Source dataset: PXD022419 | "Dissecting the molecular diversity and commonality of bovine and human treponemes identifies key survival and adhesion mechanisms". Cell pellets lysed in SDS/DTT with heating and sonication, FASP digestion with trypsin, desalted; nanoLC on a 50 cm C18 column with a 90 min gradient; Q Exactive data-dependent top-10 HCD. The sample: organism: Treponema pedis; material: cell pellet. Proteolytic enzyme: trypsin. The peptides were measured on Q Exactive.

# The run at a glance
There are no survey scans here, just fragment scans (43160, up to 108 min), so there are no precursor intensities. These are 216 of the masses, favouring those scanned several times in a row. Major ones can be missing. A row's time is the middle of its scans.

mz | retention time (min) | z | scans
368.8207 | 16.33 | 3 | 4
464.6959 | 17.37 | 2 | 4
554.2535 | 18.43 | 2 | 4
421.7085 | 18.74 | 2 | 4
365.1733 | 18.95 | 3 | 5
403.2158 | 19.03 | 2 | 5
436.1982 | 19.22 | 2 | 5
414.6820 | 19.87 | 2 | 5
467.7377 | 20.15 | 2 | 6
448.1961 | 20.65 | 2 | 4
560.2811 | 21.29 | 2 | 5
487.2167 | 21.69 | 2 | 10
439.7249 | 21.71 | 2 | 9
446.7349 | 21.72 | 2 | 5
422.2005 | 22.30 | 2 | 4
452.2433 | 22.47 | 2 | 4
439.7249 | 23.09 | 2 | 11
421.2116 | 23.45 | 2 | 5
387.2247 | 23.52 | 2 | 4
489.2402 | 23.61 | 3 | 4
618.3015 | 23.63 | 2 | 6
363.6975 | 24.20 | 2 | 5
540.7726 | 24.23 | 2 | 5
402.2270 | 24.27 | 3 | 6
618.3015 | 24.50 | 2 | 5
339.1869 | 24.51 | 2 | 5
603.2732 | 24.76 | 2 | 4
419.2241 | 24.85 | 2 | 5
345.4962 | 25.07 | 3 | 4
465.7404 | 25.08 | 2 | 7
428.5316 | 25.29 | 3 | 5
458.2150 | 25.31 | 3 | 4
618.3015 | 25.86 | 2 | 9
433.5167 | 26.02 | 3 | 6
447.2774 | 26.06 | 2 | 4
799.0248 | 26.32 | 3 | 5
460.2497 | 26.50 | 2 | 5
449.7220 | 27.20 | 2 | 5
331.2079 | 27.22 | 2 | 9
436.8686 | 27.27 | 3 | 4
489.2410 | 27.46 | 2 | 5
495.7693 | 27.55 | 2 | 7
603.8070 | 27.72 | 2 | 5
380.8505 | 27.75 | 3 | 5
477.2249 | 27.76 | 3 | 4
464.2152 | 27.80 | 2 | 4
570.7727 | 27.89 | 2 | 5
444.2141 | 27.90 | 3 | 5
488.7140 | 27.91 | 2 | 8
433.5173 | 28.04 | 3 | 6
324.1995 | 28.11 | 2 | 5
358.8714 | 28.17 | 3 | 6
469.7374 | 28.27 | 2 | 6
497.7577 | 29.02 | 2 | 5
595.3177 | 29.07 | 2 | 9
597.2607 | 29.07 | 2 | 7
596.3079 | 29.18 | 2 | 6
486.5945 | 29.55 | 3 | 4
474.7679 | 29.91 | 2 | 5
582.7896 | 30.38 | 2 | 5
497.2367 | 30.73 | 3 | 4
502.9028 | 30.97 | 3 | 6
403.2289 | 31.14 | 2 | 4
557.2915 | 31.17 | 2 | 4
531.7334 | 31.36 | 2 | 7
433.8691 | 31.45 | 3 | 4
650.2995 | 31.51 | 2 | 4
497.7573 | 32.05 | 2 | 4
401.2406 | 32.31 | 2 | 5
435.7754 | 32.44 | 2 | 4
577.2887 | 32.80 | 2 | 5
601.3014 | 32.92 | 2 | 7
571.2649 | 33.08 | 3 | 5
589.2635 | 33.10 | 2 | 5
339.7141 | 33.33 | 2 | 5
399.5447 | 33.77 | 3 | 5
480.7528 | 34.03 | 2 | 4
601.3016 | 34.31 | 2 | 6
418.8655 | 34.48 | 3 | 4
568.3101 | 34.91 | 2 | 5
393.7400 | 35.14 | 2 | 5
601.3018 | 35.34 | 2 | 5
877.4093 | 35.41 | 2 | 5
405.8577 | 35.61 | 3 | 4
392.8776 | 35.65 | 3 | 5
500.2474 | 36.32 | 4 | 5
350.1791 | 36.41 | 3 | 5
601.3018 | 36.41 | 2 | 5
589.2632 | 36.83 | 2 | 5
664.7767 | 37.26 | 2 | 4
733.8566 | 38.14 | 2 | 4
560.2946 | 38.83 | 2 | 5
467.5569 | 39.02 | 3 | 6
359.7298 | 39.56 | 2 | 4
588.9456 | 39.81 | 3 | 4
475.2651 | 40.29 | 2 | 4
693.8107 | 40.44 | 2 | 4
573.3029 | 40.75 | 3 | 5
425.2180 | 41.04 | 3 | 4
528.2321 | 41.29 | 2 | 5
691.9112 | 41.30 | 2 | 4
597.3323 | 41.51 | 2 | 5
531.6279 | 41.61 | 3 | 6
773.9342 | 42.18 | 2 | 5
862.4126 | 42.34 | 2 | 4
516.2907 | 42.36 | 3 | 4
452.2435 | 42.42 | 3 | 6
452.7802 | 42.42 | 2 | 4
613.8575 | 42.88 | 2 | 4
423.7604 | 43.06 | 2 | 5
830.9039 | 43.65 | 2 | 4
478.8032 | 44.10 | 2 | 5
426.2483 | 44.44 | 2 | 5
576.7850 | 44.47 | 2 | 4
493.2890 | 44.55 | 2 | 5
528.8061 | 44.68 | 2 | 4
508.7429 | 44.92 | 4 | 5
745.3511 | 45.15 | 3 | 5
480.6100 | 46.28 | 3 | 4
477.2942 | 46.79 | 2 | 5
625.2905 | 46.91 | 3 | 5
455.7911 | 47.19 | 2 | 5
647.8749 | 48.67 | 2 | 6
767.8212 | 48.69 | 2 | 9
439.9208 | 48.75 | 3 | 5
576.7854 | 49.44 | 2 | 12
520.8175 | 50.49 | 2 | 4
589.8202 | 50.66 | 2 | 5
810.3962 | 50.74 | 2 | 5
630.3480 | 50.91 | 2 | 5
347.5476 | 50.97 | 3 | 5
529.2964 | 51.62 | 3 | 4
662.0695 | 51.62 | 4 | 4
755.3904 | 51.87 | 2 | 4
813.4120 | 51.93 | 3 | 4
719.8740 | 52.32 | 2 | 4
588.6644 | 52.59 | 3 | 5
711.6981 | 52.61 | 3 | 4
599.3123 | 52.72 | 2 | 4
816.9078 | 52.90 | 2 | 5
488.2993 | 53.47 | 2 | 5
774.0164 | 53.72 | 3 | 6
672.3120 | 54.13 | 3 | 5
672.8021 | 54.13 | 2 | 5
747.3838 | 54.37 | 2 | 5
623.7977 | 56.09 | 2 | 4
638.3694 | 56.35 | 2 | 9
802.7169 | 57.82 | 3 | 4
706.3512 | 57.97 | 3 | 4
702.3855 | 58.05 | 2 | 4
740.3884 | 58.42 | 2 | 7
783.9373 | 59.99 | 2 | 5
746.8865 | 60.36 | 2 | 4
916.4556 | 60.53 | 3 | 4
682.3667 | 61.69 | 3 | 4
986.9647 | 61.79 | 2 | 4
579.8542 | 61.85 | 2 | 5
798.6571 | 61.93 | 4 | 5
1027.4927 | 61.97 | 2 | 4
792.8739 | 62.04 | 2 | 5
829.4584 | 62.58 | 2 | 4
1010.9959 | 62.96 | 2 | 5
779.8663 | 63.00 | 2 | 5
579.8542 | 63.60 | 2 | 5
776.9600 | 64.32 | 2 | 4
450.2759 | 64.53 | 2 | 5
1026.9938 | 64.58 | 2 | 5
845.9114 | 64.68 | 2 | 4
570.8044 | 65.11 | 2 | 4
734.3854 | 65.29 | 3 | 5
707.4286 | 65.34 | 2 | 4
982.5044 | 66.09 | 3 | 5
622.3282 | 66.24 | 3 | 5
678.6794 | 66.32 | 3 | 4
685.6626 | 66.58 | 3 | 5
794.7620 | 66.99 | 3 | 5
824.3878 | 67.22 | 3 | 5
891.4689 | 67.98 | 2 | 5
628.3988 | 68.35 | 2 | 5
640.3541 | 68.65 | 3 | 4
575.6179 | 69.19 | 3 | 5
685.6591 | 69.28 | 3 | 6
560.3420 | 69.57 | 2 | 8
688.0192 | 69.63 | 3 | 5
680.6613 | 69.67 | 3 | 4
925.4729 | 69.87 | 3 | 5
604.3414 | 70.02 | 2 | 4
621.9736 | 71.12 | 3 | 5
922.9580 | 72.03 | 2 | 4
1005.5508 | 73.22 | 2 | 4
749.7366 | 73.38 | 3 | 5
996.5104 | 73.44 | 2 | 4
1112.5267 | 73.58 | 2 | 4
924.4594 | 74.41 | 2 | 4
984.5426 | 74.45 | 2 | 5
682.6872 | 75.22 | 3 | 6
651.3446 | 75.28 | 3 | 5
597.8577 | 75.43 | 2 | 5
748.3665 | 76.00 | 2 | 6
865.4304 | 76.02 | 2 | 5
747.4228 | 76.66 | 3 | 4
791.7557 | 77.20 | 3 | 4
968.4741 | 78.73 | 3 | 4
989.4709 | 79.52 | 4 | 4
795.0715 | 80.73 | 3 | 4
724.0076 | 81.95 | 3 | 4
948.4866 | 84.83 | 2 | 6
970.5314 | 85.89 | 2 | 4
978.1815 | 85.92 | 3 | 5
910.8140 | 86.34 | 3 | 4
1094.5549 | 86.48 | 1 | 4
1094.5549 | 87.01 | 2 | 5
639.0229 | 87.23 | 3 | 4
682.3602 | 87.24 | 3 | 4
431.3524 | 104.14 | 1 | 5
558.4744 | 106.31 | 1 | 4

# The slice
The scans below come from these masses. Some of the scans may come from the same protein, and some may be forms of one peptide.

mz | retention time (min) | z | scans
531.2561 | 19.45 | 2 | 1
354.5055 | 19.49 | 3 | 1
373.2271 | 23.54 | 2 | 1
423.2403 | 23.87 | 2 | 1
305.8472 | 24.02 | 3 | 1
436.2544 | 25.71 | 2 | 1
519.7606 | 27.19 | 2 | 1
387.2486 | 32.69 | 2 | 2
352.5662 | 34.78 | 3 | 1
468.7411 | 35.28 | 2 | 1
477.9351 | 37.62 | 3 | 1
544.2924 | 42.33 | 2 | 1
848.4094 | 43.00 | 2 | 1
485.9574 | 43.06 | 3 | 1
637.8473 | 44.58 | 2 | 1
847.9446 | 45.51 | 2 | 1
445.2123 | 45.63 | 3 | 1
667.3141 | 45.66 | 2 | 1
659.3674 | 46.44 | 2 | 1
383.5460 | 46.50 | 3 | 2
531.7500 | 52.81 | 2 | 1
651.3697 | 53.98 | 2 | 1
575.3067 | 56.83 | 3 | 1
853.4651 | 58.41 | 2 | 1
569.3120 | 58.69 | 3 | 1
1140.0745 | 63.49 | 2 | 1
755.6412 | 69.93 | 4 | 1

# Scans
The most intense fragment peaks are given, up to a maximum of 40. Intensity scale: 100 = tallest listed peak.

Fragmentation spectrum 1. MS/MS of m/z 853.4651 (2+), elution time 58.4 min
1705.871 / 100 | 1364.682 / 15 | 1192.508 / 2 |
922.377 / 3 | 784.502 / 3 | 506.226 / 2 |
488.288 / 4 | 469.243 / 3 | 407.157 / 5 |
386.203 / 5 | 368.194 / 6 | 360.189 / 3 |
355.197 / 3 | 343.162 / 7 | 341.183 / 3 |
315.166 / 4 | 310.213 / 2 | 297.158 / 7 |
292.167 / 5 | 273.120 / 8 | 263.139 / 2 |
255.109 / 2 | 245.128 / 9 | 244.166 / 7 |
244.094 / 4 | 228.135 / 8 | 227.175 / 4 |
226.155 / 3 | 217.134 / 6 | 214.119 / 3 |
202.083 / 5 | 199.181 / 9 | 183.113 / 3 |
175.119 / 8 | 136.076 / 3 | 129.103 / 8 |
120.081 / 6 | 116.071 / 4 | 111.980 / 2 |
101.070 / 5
Marked peaks:
- 116.071: y1+
- 263.139: y2+
- 360.189: y3+
- 488.288: y4+
- 228.135: b2+
- 315.166: b3+
- 386.203: b4+
- 245.128: y2-H2O+
- 297.158: b3-H2O+
- 368.194: b4-H2O+
- 120.081: imm. F
- 136.076: imm. Y
Candidate sequences:
1. INSAITIVNEYKPFP (confidence 99%)
From: Transport-associated protein (TPE_2365, S6A925, Treponema pedis)

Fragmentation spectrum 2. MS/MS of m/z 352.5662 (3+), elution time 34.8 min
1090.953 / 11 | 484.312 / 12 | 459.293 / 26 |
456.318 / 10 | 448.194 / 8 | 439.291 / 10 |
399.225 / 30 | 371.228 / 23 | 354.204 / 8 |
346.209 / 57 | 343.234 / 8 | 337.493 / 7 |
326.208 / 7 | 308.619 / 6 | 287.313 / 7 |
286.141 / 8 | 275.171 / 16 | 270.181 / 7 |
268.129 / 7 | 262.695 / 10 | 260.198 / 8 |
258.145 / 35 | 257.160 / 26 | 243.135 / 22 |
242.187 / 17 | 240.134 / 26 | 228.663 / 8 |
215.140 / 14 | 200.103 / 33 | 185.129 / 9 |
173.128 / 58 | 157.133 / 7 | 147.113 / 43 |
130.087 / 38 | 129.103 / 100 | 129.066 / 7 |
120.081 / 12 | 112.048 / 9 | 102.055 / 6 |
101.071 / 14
Marked peaks:
- 147.113: y1+
- 275.171: y2+
- 346.209: y3+
- 459.293: y4+
- 343.234: y6++
- 242.187: b2+
- 371.228: b3+
- 484.312: b4+
- 129.103: y1-H2O+
- 130.087: y1-NH3+
- 257.160: y2-H2O+
- 258.145: y2-NH3+
- 354.204: b3-NH3+
- 456.318: a4+
- 101.071: imm. Q
- 102.055: imm. E
Candidate sequences:
1. IKELLLAQK (confidence 99%)
From: Transport-associated protein (TPE_2365, S6A925, Treponema pedis)

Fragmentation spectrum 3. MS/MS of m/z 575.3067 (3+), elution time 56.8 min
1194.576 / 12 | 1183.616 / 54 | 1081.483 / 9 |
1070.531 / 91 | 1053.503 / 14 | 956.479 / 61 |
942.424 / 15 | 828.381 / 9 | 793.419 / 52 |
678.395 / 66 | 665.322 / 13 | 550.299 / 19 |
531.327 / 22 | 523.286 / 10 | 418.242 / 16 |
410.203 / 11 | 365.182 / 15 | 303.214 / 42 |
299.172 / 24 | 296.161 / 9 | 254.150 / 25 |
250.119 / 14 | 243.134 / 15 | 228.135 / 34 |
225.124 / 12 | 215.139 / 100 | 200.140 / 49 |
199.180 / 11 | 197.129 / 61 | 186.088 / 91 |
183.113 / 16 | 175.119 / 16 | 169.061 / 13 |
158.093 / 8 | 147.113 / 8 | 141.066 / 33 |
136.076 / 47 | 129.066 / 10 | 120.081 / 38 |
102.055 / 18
Marked peaks:
- 147.113: y1+
- 303.214: y2+
- 418.242: y3+
- 531.327: y4+
- 678.395: y5+
- 793.419: y6+
- 956.479: y7+
- 1070.531: y8+
- 1183.616: y9+
- 243.134: b2+
- 1053.503: y8-NH3+
- 225.124: b2-H2O+
- 296.161: b3-H2O+
- 410.203: b4-H2O+
- 523.286: b5-H2O+
- 102.055: a1+
- 215.139: a2+
- 158.093: AN-CO internal
- 186.088: AN internal
- 200.140: NI-CO internal
- 228.135: NI internal
- 299.172: LAN internal
- 120.081: imm. F
- 136.076: imm. Y
Candidate sequences:
1. ELANILNYDFIDRK (confidence 99%)
From: Transport-associated protein (TPE_2365, S6A925, Treponema pedis)

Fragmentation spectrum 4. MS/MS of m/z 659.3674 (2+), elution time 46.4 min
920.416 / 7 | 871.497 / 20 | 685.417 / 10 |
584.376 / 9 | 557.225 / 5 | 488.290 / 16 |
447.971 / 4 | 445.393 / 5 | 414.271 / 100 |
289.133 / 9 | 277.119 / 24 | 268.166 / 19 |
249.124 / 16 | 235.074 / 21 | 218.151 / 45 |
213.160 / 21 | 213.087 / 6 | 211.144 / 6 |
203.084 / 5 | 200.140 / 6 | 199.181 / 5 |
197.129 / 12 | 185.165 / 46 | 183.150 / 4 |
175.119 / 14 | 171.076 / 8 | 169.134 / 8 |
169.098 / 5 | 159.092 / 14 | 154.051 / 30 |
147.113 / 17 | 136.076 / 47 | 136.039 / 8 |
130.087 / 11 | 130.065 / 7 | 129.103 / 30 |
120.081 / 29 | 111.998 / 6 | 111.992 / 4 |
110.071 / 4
Marked peaks:
- 147.113: y1+
- 218.151: y2+
- 414.271: y4+
- 584.376: y6+
- 685.417: y7+
- 871.497: y8+
- 213.160: b2+
- 129.103: y1-H2O+
- 130.087: y1-NH3+
- 200.140: y2-H2O+
- 185.165: a2+
- 169.134: PV-CO internal
- 183.150: IP-CO internal
- 197.129: PV internal
- 211.144: IP internal
- 235.074: SM(ox) internal
- 268.166: GIP internal
- 159.092: imm. W
Candidate sequences:
1. IVSM(ox)WTGIPVAK (confidence 99%)
From: Chaperone protein ClpB (clpB, A0AA87TF51, Treponema medium)

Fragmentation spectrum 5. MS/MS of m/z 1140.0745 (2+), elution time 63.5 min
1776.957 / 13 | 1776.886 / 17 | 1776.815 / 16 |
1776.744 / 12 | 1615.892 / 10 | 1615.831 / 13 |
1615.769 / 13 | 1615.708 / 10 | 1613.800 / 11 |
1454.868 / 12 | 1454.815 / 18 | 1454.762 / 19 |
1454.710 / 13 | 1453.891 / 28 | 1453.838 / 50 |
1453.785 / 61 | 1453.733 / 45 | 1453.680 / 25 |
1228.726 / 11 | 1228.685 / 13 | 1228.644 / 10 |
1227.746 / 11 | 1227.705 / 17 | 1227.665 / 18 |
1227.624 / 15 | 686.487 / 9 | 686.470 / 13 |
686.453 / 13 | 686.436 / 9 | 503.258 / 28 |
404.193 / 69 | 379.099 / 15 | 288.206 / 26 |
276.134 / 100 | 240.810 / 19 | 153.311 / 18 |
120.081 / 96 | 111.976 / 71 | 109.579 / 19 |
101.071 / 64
Marked peaks:
- 288.206: y2+
- 686.453: y6+
- 1227.705: y11+
- 1453.785: y13+
- 1613.800: y14+
- 1776.886: y15+
- 276.134: b2+
- 404.193: b3+
- 503.258: b4+
- 101.071: imm. Q
- 120.081: imm. F
Candidate sequences:
1. FQQVYC(cam)PEPTVEDTIAILR (confidence 90%)
From: a variant or close relative of Chaperone protein ClpB (clpB, A0AA87TF51, Treponema medium)

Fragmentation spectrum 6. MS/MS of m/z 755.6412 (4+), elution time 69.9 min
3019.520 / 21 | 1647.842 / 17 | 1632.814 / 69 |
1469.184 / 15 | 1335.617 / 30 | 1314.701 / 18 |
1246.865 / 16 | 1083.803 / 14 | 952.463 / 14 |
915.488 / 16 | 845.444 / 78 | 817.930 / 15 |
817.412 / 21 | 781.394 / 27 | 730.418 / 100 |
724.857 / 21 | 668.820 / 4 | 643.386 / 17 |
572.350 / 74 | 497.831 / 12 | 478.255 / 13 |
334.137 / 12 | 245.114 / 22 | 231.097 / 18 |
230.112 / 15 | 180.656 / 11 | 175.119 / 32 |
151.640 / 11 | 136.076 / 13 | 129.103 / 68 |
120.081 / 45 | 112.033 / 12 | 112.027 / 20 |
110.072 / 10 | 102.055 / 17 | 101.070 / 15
Marked peaks:
- 175.119: y1+
- 572.350: y5+
- 643.386: y6+
- 730.418: y7+
- 845.444: y8+
- 1335.617: b11+
- 724.857: b12++
- 781.394: b13++
- 1632.814: b14+
- 478.255: y9-H2O++
- 3019.520: p+
- 231.097: TE internal
- 101.070: imm. Q
- 102.055: imm. E
- 110.072: imm. H
- 120.081: imm. F
- 136.076: imm. Y
Candidate sequences:
1. LKDDYVSTEHFLLALTEAQDSAGNLLR (confidence 90%)
From: a variant or close relative of Chaperone protein ClpB (clpB, A0AA87TF51, Treponema medium)

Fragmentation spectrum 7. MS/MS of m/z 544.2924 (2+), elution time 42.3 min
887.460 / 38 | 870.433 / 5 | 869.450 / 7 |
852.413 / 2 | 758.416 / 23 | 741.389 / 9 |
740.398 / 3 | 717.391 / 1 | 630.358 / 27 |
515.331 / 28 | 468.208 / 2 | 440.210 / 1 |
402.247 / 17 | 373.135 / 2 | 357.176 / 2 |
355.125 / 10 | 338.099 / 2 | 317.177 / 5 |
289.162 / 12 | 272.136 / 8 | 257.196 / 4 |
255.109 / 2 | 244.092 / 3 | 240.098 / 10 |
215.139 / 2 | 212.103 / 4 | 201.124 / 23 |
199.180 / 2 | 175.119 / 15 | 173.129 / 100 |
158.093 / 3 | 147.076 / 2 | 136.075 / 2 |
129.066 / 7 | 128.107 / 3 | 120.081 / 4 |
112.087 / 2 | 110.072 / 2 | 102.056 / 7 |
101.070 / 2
Marked peaks:
- 175.119: y1+
- 289.162: y2+
- 402.247: y3+
- 515.331: y4+
- 630.358: y5+
- 758.416: y6+
- 887.460: y7+
- 201.124: b2+
- 158.093: y1-NH3+
- 272.136: y2-NH3+
- 741.389: y6-NH3+
- 869.450: y7-H2O+
- 870.433: y7-NH3+
- 440.210: b4-H2O+
- 173.129: a2+
- 244.092: QD internal
- 355.125: EQD-H2O internal
- 357.176: QDL internal
- 373.135: EQD internal
- 101.070: imm. Q
- 102.056: imm. E
- 112.087: imm. R-NH3
Candidate sequences:
1. SLEQDLLNR (confidence 99%)
From: Transport-associated protein (TPE_2365, S6A925, Treponema pedis)

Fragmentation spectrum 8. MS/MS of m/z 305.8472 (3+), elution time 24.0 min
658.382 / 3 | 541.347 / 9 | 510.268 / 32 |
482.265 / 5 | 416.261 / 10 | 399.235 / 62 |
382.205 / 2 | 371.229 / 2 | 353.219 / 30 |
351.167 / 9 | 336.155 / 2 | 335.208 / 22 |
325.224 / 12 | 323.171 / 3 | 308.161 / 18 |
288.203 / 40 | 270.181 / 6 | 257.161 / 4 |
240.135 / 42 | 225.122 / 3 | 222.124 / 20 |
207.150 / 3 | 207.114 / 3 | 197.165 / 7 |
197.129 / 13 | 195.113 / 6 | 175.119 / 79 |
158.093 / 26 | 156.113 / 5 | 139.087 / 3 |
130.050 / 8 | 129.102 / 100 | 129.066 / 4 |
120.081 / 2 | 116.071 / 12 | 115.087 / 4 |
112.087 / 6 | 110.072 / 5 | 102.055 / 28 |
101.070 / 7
Marked peaks:
- 175.119: y1+
- 288.203: y2+
- 416.261: y3+
- 658.382: y5+
- 371.229: b3+
- 158.093: y1-NH3+
- 399.235: y3-NH3+
- 240.135: b2-H2O+
- 353.219: b3-H2O+
- 482.265: b4-H2O+
- 102.055: a1+
- 101.070: imm. Q
- 112.087: imm. R-NH3
Candidate sequences:
1. EKLEQLR (confidence 65%)
2. KELEQLR (confidence 25%)
The evidence is split between these peptides.

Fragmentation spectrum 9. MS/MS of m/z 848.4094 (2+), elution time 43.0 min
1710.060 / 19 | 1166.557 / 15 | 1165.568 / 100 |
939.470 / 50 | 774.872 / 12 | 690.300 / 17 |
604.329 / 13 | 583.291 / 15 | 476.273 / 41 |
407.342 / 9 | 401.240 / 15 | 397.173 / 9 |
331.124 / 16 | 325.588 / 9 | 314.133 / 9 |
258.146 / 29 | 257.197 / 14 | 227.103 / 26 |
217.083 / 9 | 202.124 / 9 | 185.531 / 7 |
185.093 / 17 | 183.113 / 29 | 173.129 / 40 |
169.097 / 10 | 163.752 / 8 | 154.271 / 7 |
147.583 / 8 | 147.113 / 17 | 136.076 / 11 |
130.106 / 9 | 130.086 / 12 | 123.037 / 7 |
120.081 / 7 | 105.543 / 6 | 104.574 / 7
Marked peaks:
- 147.113: y1+
- 476.273: y4+
- 604.329: y5+
- 939.470: y8+
- 1165.568: y10+
- 583.291: y10++
- 130.086: y1-NH3+
- 258.146: y2-H2O+
- 183.113: b2-H2O+
- 173.129: a2+
- 217.083: TD internal
- 227.103: PE internal
- 314.133: PES internal
- 331.124: TDN internal
- 120.081: imm. F
Candidate sequences:
1. VTTDNPESTFQSLEK (confidence 90%)
From: a variant or close relative of Chaperone protein ClpB (clpB, A0AA87TF51, Treponema medium)

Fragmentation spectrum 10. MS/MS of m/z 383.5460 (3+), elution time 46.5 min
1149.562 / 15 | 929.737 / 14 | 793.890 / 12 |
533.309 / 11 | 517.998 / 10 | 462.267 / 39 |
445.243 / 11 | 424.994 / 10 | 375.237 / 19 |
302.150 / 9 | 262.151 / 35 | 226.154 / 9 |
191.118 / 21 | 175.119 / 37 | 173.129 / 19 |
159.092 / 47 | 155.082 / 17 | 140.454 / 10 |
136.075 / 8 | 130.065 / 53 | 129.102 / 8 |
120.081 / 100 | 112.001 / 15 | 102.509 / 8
Marked peaks:
- 175.119: y1+
- 262.151: y2+
- 375.237: y3+
- 462.267: y4+
- 533.309: y5+
- 226.154: b2+
- 445.243: y4-NH3+
- 155.082: PG internal
- 302.150: PGF internal
- 120.081: imm. F
- 159.092: imm. W
Candidate sequences:
1. KPGFWASLSR (confidence 99%)
From: Transport-associated protein (TPE_2365, S6A925, Treponema pedis)

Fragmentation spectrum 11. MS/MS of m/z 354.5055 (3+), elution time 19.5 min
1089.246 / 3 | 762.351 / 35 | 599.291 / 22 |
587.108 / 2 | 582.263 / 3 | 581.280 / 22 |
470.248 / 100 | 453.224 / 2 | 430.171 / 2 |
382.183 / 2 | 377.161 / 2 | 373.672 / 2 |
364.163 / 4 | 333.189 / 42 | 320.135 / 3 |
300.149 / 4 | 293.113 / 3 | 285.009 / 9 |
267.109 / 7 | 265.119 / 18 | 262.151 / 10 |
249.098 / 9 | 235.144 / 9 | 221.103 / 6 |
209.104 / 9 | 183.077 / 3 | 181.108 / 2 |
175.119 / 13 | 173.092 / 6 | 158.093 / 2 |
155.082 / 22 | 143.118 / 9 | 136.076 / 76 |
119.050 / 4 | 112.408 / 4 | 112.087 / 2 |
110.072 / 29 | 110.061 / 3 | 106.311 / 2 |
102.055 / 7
Marked peaks:
- 175.119: y1+
- 262.151: y2+
- 333.189: y3+
- 470.248: y4+
- 599.291: y5+
- 300.149: y5++
- 762.351: y6+
- 158.093: y1-NH3+
- 453.224: y4-NH3+
- 581.280: y5-H2O+
- 582.263: y5-NH3+
- 183.077: b2-H2O+
- 102.055: a1+
- 173.092: a2+
- 181.108: HA-CO internal
- 209.104: HA internal
- 249.098: EH-H2O internal
- 265.119: YE-CO internal
- 267.109: EH internal
- 293.113: YE internal
- 430.171: YEH internal
- 110.072: imm. H
- 112.087: imm. R-NH3
- 136.076: imm. Y
Candidate sequences:
1. EAVYEHASR (confidence 99%)
From: Transport-associated protein (TPE_2365, S6A925, Treponema pedis)

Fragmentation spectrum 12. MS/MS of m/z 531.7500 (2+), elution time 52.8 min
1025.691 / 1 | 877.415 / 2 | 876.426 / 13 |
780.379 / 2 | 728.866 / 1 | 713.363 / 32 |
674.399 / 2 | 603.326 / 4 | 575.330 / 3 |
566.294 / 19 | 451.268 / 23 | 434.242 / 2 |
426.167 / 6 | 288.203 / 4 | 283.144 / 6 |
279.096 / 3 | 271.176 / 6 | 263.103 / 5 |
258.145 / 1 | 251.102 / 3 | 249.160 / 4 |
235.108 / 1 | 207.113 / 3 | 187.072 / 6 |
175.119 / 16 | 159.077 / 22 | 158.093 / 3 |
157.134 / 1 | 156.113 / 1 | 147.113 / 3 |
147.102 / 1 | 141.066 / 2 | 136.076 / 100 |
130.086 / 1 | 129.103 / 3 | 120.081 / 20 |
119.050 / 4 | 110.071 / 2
Marked peaks:
- 175.119: y1+
- 288.203: y2+
- 451.268: y3+
- 566.294: y4+
- 713.363: y5+
- 876.426: y6+
- 187.072: b2+
- 158.093: y1-NH3+
- 271.176: y2-NH3+
- 434.242: y3-NH3+
- 159.077: a2+
- 207.113: AY-CO internal
- 235.108: AY internal
- 251.102: DY-CO internal
- 263.103: FD internal
- 279.096: DY internal
- 426.167: YFD internal
- 120.081: imm. F
- 136.076: imm. Y
Candidate sequences:
1. DAYFDYLR (confidence 99%)
From: Transport-associated protein (TPE_2365, S6A925, Treponema pedis)

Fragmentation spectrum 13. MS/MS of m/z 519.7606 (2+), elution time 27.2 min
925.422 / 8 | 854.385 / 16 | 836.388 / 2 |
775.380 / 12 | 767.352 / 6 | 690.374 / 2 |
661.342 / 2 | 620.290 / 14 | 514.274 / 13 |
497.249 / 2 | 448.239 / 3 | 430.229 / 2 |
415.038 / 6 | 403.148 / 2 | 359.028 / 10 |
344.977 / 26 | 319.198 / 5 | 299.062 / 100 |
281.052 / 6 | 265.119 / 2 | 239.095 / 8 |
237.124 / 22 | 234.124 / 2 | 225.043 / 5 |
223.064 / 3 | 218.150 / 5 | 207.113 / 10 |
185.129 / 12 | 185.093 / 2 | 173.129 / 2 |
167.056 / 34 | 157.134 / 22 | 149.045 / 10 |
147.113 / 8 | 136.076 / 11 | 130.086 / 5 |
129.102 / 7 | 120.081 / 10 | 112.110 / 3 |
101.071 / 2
Marked peaks:
- 147.113: y1+
- 218.150: y2+
- 319.198: y3+
- 448.239: y4+
- 620.290: y6+
- 767.352: y7+
- 854.385: y8+
- 925.422: y9+
- 185.129: b2+
- 129.102: y1-H2O+
- 130.086: y1-NH3+
- 430.229: y4-H2O+
- 836.388: y8-H2O+
- 157.134: a2+
- 403.148: GDET internal
- 120.081: imm. F
Candidate sequences:
1. IASFGDETAK (confidence 99%)
From: Transport-associated protein (TPE_2365, S6A925, Treponema pedis)

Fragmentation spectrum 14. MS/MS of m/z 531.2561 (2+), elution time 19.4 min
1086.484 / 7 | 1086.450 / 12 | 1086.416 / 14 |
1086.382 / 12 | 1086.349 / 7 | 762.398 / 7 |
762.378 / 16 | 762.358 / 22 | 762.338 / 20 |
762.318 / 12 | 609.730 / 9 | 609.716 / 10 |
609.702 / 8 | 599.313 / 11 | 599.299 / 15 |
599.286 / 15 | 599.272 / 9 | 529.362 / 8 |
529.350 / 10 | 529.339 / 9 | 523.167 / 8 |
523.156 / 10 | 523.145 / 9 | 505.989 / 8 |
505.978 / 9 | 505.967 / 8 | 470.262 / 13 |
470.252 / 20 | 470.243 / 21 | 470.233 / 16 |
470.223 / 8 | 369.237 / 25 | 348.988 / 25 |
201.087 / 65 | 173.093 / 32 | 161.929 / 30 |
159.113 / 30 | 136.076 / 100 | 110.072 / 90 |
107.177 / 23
The same neutral mass as scan 11, at another charge and at about the same time. The peaks in common include scan 11's y4+, y5+ and y6+.
Marked peaks:
- 470.243: y4+
- 599.286: y5+
- 762.358: y6+
- 201.087: b2+
- 173.093: a2+
- 110.072: imm. H
- 136.076: imm. Y
Candidate sequences:
1. EAVYEHASR (confidence 99%)
From: Transport-associated protein (TPE_2365, S6A925, Treponema pedis)

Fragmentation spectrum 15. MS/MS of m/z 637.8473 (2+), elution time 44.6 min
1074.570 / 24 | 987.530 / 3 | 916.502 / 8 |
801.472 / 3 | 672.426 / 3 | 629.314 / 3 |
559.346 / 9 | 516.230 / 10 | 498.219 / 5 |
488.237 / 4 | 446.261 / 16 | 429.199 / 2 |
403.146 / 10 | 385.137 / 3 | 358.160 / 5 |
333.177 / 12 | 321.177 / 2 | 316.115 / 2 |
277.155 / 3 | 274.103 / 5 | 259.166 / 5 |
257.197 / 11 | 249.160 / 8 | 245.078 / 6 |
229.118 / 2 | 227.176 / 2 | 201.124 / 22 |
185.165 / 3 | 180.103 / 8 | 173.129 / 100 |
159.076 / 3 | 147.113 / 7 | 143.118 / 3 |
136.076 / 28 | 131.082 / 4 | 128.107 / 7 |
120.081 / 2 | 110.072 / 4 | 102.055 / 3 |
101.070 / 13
Marked peaks:
- 147.113: y1+
- 333.177: y3+
- 446.261: y4+
- 559.346: y5+
- 672.426: y6+
- 801.472: y7+
- 916.502: y8+
- 987.530: y9+
- 1074.570: y10+
- 201.124: b2+
- 173.129: a2+
- 131.082: SA-CO internal
- 159.076: SA internal
- 227.176: II internal
- 245.078: DE internal
- 274.103: SAD internal
- 316.115: ADE internal
- 358.160: DEI internal
- 403.146: SADE internal
- 429.199: ADEI internal
- 102.055: imm. E
Candidate sequences:
1. TVSADEIILGEK (confidence 99%)
From: Transport-associated protein (TPE_2365, S6A925, Treponema pedis)

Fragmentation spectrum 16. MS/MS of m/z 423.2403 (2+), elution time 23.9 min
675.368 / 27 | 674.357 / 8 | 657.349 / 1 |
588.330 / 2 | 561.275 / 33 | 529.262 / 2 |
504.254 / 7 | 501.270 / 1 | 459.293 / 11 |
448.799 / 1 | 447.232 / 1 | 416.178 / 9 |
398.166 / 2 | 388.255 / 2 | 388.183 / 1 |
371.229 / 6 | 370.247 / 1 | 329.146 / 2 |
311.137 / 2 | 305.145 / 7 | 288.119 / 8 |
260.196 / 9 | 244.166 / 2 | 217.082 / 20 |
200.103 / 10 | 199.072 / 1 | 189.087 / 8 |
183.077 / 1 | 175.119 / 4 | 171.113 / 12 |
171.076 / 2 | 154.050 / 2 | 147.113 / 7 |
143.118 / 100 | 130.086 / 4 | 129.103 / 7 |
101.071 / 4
Marked peaks:
- 147.113: y1+
- 260.196: y2+
- 388.255: y3+
- 459.293: y4+
- 588.330: y5+
- 675.368: y6+
- 171.113: b2+
- 129.103: y1-H2O+
- 130.086: y1-NH3+
- 370.247: y3-H2O+
- 371.229: y3-NH3+
- 143.118: a2+
- 189.087: SE-CO internal
- 199.072: SE-H2O internal
- 200.103: AQ internal
- 217.082: SE internal
- 288.119: SEA internal
- 311.137: EAQ-H2O internal
- 329.146: EAQ internal
- 416.178: SEAQ internal
- 101.071: imm. Q
Candidate sequences:
1. GISEAQLK (confidence 99%)
From: Transport-associated protein (TPE_2365, S6A925, Treponema pedis)

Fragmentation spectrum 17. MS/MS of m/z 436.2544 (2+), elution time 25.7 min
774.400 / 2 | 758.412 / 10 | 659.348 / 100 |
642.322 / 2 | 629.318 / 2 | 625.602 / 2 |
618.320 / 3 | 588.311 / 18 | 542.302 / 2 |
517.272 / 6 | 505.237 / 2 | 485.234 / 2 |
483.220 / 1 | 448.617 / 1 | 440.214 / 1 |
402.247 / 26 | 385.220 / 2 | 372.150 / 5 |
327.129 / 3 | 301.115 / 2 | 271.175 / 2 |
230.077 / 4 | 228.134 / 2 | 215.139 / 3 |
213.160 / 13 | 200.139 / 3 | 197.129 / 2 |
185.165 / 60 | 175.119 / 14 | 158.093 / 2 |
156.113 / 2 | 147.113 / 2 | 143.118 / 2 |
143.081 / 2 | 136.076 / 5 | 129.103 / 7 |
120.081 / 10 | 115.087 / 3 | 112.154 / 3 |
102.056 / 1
Marked peaks:
- 175.119: y1+
- 402.247: y3+
- 517.272: y4+
- 588.311: y5+
- 659.348: y6+
- 758.412: y7+
- 213.160: b2+
- 158.093: y1-NH3+
- 271.175: y2-NH3+
- 385.220: y3-NH3+
- 642.322: y6-NH3+
- 185.165: a2+
- 115.087: AA-CO internal
- 143.081: AA internal
- 200.139: NI-CO internal
- 228.134: NI internal
- 230.077: DN internal
- 301.115: ADN internal
- 372.150: AADN internal
Candidate sequences:
1. LVAADNIR (confidence 99%)
From: Transport-associated protein (TPE_2365, S6A925, Treponema pedis)

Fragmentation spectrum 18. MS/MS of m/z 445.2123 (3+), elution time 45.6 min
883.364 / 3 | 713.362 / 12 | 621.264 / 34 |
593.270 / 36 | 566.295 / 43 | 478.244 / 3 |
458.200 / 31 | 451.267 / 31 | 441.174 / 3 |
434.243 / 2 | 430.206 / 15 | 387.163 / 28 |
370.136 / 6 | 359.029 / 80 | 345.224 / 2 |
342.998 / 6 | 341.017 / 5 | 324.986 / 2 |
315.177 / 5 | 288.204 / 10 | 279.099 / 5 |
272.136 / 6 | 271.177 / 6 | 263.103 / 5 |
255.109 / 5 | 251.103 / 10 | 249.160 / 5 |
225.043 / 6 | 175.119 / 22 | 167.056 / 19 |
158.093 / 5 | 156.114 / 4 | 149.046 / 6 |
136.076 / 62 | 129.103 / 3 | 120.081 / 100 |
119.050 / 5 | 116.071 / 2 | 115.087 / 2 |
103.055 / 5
Against scan 12, this peptide measures about 271.13 Da heavier. Recurring here: that scan's y1+, y2+, y3+, y4+ and y5+. Shifted by that mass: scan 12's b2+ to 458.200 (b4+ here).
Marked peaks:
- 175.119: y1+
- 288.204: y2+
- 451.267: y3+
- 566.295: y4+
- 713.362: y5+
- 272.136: b2+
- 387.163: b3+
- 458.200: b4+
- 621.264: b5+
- 883.364: b7+
- 158.093: y1-NH3+
- 271.177: y2-NH3+
- 434.243: y3-NH3+
- 430.206: y6-NH3++
- 255.109: b2-NH3+
- 370.136: b3-NH3+
- 441.174: b4-NH3+
- 593.270: a5+
- 251.103: DY-CO internal
- 263.103: FD internal
- 279.099: DY internal
- 120.081: imm. F
- 136.076: imm. Y
Candidate sequences:
1. DRDAYFDYLR (confidence 99%)
From: Transport-associated protein (TPE_2365, S6A925, Treponema pedis)

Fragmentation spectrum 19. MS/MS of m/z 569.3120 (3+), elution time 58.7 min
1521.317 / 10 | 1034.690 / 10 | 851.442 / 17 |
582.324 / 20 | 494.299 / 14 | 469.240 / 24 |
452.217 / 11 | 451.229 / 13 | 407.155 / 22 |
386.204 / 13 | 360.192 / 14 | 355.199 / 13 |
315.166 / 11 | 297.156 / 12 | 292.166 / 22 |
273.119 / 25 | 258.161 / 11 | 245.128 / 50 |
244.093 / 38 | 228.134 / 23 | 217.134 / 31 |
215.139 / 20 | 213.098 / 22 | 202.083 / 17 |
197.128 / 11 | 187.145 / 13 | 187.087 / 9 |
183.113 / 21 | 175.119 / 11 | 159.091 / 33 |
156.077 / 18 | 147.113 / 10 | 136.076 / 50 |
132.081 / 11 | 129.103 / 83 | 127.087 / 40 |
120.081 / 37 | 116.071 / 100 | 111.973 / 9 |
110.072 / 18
Same neutral mass as scan 1, in a different charge state and at about the same time. Shared peaks include scan 1's b2+, b3+, b4+, y1+ and y3+.
Marked peaks:
- 116.071: y1+
- 360.192: y3+
- 228.134: b2+
- 315.166: b3+
- 386.204: b4+
- 245.128: y2-H2O+
- 297.156: b3-H2O+
- 582.324: b6-H2O+
- 273.119: NSA internal
- 407.155: NEY internal
- 120.081: imm. F
- 136.076: imm. Y
Candidate sequences:
1. INSAITIVNEYKPFP (confidence 90%)
From: Transport-associated protein (TPE_2365, S6A925, Treponema pedis)

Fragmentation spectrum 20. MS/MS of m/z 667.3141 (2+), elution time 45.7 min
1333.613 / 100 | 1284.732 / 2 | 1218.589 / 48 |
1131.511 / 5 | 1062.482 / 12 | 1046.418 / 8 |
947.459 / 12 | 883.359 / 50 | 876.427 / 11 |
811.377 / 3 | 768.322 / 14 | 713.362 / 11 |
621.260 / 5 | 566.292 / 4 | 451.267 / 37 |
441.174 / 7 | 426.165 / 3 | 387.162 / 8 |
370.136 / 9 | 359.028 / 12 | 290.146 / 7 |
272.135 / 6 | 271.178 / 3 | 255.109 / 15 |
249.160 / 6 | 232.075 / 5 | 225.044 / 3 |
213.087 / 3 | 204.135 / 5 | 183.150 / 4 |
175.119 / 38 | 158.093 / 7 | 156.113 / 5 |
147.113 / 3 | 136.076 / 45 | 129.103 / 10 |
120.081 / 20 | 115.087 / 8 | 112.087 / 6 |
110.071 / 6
Same neutral mass as scan 18, at another charge and at about the same time. Shared peaks include that scan's b2+, b3+, b5+, b7+, y1+, y3+, y4+ and y5+.
Marked peaks:
- 175.119: y1+
- 451.267: y3+
- 566.292: y4+
- 713.362: y5+
- 876.427: y6+
- 947.459: y7+
- 1062.482: y8+
- 1218.589: y9+
- 272.135: b2+
- 387.162: b3+
- 621.260: b5+
- 768.322: b6+
- 883.359: b7+
- 1046.418: b8+
- 158.093: y1-NH3+
- 271.178: y2-NH3+
- 255.109: b2-NH3+
- 370.136: b3-NH3+
- 441.174: b4-NH3+
- 1333.613: p+
- 426.165: YFD internal
- 112.087: imm. R-NH3
- 120.081: imm. F
- 136.076: imm. Y
Candidate sequences:
1. DRDAYFDYLR (confidence 99%)
From: Transport-associated protein (TPE_2365, S6A925, Treponema pedis)

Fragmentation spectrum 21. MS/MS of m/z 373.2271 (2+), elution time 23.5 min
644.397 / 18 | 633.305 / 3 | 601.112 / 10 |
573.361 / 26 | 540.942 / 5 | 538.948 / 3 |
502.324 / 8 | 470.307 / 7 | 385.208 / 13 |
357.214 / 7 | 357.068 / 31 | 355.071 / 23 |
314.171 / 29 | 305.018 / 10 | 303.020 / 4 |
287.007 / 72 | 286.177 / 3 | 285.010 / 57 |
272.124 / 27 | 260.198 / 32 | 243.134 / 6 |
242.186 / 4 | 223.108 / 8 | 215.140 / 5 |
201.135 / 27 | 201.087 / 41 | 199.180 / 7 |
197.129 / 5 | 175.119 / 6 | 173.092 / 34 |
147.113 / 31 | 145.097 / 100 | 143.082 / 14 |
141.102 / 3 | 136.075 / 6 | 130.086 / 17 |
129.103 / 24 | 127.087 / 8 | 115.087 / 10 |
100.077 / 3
Marked peaks:
- 147.113: y1+
- 260.198: y2+
- 502.324: y4+
- 573.361: y5+
- 644.397: y6+
- 173.092: b2+
- 129.103: y1-H2O+
- 130.086: y1-NH3+
- 242.186: y2-H2O+
- 145.097: a2+
- 272.124: AAE internal
- 314.171: AEI internal
- 385.208: AAEI internal
Candidate sequences:
1. TAAEIIK (confidence 98%)
From: Transport-associated protein (TPE_2365, S6A925, Treponema pedis)

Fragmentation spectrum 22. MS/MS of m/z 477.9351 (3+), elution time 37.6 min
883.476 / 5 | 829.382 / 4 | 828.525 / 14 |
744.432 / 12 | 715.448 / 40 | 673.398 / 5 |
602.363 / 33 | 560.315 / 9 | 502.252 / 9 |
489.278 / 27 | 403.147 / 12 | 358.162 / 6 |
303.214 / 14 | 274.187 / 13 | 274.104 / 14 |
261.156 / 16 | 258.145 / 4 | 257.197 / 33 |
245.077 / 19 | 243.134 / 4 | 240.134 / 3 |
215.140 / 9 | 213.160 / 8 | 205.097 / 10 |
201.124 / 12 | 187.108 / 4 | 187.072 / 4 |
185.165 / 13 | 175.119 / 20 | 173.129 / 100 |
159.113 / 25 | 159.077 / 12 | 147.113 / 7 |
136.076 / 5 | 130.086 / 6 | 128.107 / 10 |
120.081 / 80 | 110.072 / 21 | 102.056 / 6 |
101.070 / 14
Marked peaks:
- 175.119: y1+
- 303.214: y2+
- 489.278: y4+
- 602.363: y5+
- 715.448: y6+
- 828.525: y7+
- 201.124: b2+
- 173.129: a2+
- 240.134: VSA-H2O internal
- 258.145: VSA internal
- 274.104: SAD internal
- 358.162: DEI internal
- 403.147: SADE internal
- 102.056: imm. E
Candidate sequences:
1. TVSADEIILGEKR as its M+1 isotope (confidence 99%)
From: Transport-associated protein (TPE_2365, S6A925, Treponema pedis)

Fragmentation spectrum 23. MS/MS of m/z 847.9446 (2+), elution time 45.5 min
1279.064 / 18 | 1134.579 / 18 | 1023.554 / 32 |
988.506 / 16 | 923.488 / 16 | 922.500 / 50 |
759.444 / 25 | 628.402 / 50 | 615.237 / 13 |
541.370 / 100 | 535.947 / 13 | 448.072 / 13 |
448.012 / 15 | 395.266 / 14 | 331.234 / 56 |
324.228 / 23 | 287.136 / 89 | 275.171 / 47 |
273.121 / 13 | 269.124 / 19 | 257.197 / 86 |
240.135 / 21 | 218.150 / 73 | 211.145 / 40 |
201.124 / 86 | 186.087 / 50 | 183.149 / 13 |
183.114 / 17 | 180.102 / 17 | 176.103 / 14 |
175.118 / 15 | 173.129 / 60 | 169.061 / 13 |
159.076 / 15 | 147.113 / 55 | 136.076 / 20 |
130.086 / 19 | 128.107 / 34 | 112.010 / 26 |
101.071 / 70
Marked peaks:
- 147.113: y1+
- 218.150: y2+
- 331.234: y3+
- 541.370: y5+
- 628.402: y6+
- 759.444: y7+
- 922.500: y8+
- 1023.554: y9+
- 201.124: b2+
- 130.086: y1-NH3+
- 1134.579: y10-NH3+
- 183.114: b2-H2O+
- 240.135: b3-H2O+
- 173.129: a2+
- 159.076: TG internal
- 183.149: PL-CO internal
- 186.087: GQ internal
- 211.145: PL internal
- 269.124: TGQ-H2O internal
- 273.121: GQS internal
- 287.136: TGQ internal
- 324.228: PLL internal
- 395.266: PLLA internal
- 101.071: imm. Q
- 136.076: imm. Y
Candidate sequences:
1. VTGQSAQTYMSPLLAK (confidence 99%)
From: a variant or close relative of Chaperone protein ClpB (clpB, A0AA87TF51, Treponema medium)

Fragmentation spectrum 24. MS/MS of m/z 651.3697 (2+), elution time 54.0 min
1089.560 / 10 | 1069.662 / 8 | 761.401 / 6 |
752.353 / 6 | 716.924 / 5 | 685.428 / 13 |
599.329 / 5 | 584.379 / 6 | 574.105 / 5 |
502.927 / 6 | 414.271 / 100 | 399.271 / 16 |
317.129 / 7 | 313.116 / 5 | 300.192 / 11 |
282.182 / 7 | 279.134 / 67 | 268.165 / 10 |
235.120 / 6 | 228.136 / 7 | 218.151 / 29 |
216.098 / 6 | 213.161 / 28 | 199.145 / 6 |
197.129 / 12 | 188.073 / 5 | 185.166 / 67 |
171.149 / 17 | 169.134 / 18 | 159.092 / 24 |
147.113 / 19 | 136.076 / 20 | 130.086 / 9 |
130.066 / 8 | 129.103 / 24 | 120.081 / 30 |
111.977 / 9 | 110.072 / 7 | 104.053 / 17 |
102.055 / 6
Compared with scan 4, the neutral mass is about 16.00 Da lighter. Recurring here: scan 4's b2+, y1+, y2+, y4+, y6+ and y7+.
Marked peaks:
- 147.113: y1+
- 218.151: y2+
- 414.271: y4+
- 584.379: y6+
- 685.428: y7+
- 1089.560: y10+
- 213.161: b2+
- 300.192: b3+
- 129.103: y1-H2O+
- 130.086: y1-NH3+
- 282.182: b3-H2O+
- 185.166: a2+
- 169.134: PV-CO internal
- 197.129: PV internal
- 268.165: GIP internal
- 104.053: imm. M
- 159.092: imm. W
Candidate sequences:
1. IVSMWTGIPVAK (confidence 99%)
From: Chaperone protein ClpB (clpB, A0AA87TF51, Treponema medium)

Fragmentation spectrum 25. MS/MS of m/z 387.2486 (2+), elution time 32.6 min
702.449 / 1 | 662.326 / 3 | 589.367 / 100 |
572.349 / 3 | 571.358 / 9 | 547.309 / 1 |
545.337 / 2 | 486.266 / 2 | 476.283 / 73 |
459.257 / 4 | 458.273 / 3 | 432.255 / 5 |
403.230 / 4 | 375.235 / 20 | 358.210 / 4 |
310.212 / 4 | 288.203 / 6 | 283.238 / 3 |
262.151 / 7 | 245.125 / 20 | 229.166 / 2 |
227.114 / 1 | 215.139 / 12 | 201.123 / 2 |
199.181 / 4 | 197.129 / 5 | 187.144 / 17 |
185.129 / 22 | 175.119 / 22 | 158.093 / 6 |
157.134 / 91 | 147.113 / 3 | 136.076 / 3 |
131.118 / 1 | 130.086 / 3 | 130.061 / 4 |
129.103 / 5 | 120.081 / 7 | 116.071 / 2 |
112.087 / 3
Marked peaks:
- 175.119: y1+
- 262.151: y2+
- 375.235: y3+
- 476.283: y4+
- 589.367: y5+
- 702.449: y6+
- 185.129: b2+
- 158.093: y1-NH3+
- 245.125: y2-NH3+
- 358.210: y3-NH3+
- 458.273: y4-H2O+
- 459.257: y4-NH3+
- 571.358: y5-H2O+
- 157.134: a2+
- 187.144: IT-CO internal
- 197.129: IT-H2O internal
- 201.123: IS internal
- 215.139: IT internal
- 112.087: imm. R-NH3
Candidate sequences:
1. AIITISR (confidence 95%)
From: Transport-associated protein (TPE_2365, S6A925, Treponema pedis)

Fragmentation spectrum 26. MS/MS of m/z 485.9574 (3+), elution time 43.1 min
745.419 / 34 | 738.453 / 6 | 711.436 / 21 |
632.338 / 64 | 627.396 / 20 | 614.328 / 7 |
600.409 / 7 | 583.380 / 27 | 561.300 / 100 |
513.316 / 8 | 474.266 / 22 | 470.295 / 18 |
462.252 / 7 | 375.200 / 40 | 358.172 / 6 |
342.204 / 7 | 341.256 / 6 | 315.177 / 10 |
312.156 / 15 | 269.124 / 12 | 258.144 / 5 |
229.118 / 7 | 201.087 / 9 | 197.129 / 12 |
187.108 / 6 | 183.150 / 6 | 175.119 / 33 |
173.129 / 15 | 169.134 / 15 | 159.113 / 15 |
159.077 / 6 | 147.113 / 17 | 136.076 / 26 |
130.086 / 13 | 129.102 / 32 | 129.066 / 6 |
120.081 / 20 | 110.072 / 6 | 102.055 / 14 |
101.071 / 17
Marked peaks:
- 175.119: y1+
- 375.200: y3+
- 474.266: y4+
- 561.300: y5+
- 632.338: y6+
- 745.419: y7+
- 341.256: b3+
- 470.295: b4+
- 583.380: b5+
- 711.436: b6+
- 358.172: y3-NH3+
- 614.328: y6-H2O+
- 159.077: AS internal
- 159.113: SV-CO internal
- 187.108: SV internal
- 201.087: AE internal
- 229.118: VE internal
- 258.144: ASV internal
- 342.204: IVE internal
- 101.071: imm. Q
- 102.055: imm. E
Candidate sequences:
1. KIVEIQLASVAER (confidence 99%)
From: a variant or close relative of Chaperone protein ClpB (clpB, A0AA87TF51, Treponema medium)

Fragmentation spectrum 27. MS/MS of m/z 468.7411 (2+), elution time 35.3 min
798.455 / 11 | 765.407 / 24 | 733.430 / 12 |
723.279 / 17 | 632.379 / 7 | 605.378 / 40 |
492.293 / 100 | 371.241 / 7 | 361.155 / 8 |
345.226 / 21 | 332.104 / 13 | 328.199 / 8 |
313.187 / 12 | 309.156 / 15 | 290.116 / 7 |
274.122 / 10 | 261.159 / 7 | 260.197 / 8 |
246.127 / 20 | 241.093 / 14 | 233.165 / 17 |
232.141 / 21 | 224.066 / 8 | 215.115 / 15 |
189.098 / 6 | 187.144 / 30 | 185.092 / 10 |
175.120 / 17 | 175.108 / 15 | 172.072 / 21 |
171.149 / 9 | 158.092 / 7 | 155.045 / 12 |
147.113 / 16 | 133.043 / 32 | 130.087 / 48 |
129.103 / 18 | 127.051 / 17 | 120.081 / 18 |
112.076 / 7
Marked peaks:
- 175.120: y1+
- 232.141: y2+
- 345.226: y3+
- 492.293: y4+
- 605.378: y5+
- 765.407: y6+
- 172.072: b2+
- 332.104: b3+
- 158.092: y1-NH3+
- 215.115: y2-NH3+
- 328.199: y3-NH3+
- 155.045: b2-NH3+
- 233.165: IF-CO internal
- 246.127: C(cam)I-CO internal
- 261.159: IF internal
- 274.122: C(cam)I internal
- 120.081: imm. F
- 133.043: imm. C(cam)
Candidate sequences:
1. GNC(cam)IFIGR (confidence 99%)
From: Transport-associated protein (TPE_2365, S6A925, Treponema pedis)

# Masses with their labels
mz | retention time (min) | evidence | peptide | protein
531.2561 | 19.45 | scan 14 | EAVYEHASR | Transport-associated protein (S6A925)
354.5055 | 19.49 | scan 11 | EAVYEHASR | Transport-associated protein (S6A925)
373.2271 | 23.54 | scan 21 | TAAEIIK | Transport-associated protein (S6A925)
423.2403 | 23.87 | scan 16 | GISEAQLK | Transport-associated protein (S6A925)
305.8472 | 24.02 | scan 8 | EKLEQLR (uncertain) | -
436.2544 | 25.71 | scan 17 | LVAADNIR | Transport-associated protein (S6A925)
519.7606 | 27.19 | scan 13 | IASFGDETAK | Transport-associated protein (S6A925)
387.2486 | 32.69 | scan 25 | AIITISR | Transport-associated protein (S6A925)
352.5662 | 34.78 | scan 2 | IKELLLAQK | Transport-associated protein (S6A925)
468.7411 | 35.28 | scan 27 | GNC(cam)IFIGR | Transport-associated protein (S6A925)
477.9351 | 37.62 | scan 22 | TVSADEIILGEKR as its M+1 isotope | Transport-associated protein (S6A925)
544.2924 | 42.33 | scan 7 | SLEQDLLNR | Transport-associated protein (S6A925)
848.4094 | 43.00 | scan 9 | VTTDNPESTFQSLEK | a variant or close relative of clpB
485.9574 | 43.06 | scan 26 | KIVEIQLASVAER | a variant or close relative of clpB
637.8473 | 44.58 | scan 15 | TVSADEIILGEK | Transport-associated protein (S6A925)
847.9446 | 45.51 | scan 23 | VTGQSAQTYMSPLLAK | a variant or close relative of clpB
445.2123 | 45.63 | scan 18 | DRDAYFDYLR | Transport-associated protein (S6A925)
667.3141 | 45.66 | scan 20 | DRDAYFDYLR | Transport-associated protein (S6A925)
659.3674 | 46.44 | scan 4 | IVSM(ox)WTGIPVAK | clpB
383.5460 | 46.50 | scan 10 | KPGFWASLSR | Transport-associated protein (S6A925)
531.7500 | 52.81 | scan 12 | DAYFDYLR | Transport-associated protein (S6A925)
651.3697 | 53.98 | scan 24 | IVSMWTGIPVAK | clpB
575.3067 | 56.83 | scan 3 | ELANILNYDFIDRK | Transport-associated protein (S6A925)
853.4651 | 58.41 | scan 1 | INSAITIVNEYKPFP | Transport-associated protein (S6A925)
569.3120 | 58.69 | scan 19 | INSAITIVNEYKPFP | Transport-associated protein (S6A925)
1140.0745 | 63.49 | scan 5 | FQQVYC(cam)PEPTVEDTIAILR | a variant or close relative of clpB
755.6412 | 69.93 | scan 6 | LKDDYVSTEHFLLALTEAQDSAGNLLR | a variant or close relative of clpB

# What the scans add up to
- Scans 1, 2, 3, 7, 10, 11, 12, 13, 14, 15, 16, 17, 18, 19, 20, 21, 22, 25 and 27: 16 peptides of Transport-associated protein (TPE_2365, S6A925, Treponema pedis). These scans cover residues 2-8, 10-50, 56-92, 109-116, 173-179, 185-206 and 259-273 of its 273 residues.
- Scans 4, 5, 6, 9, 23, 24 and 26: 6 peptides of Chaperone protein ClpB (clpB, A0AA87TF51, Treponema medium) or of its close relatives.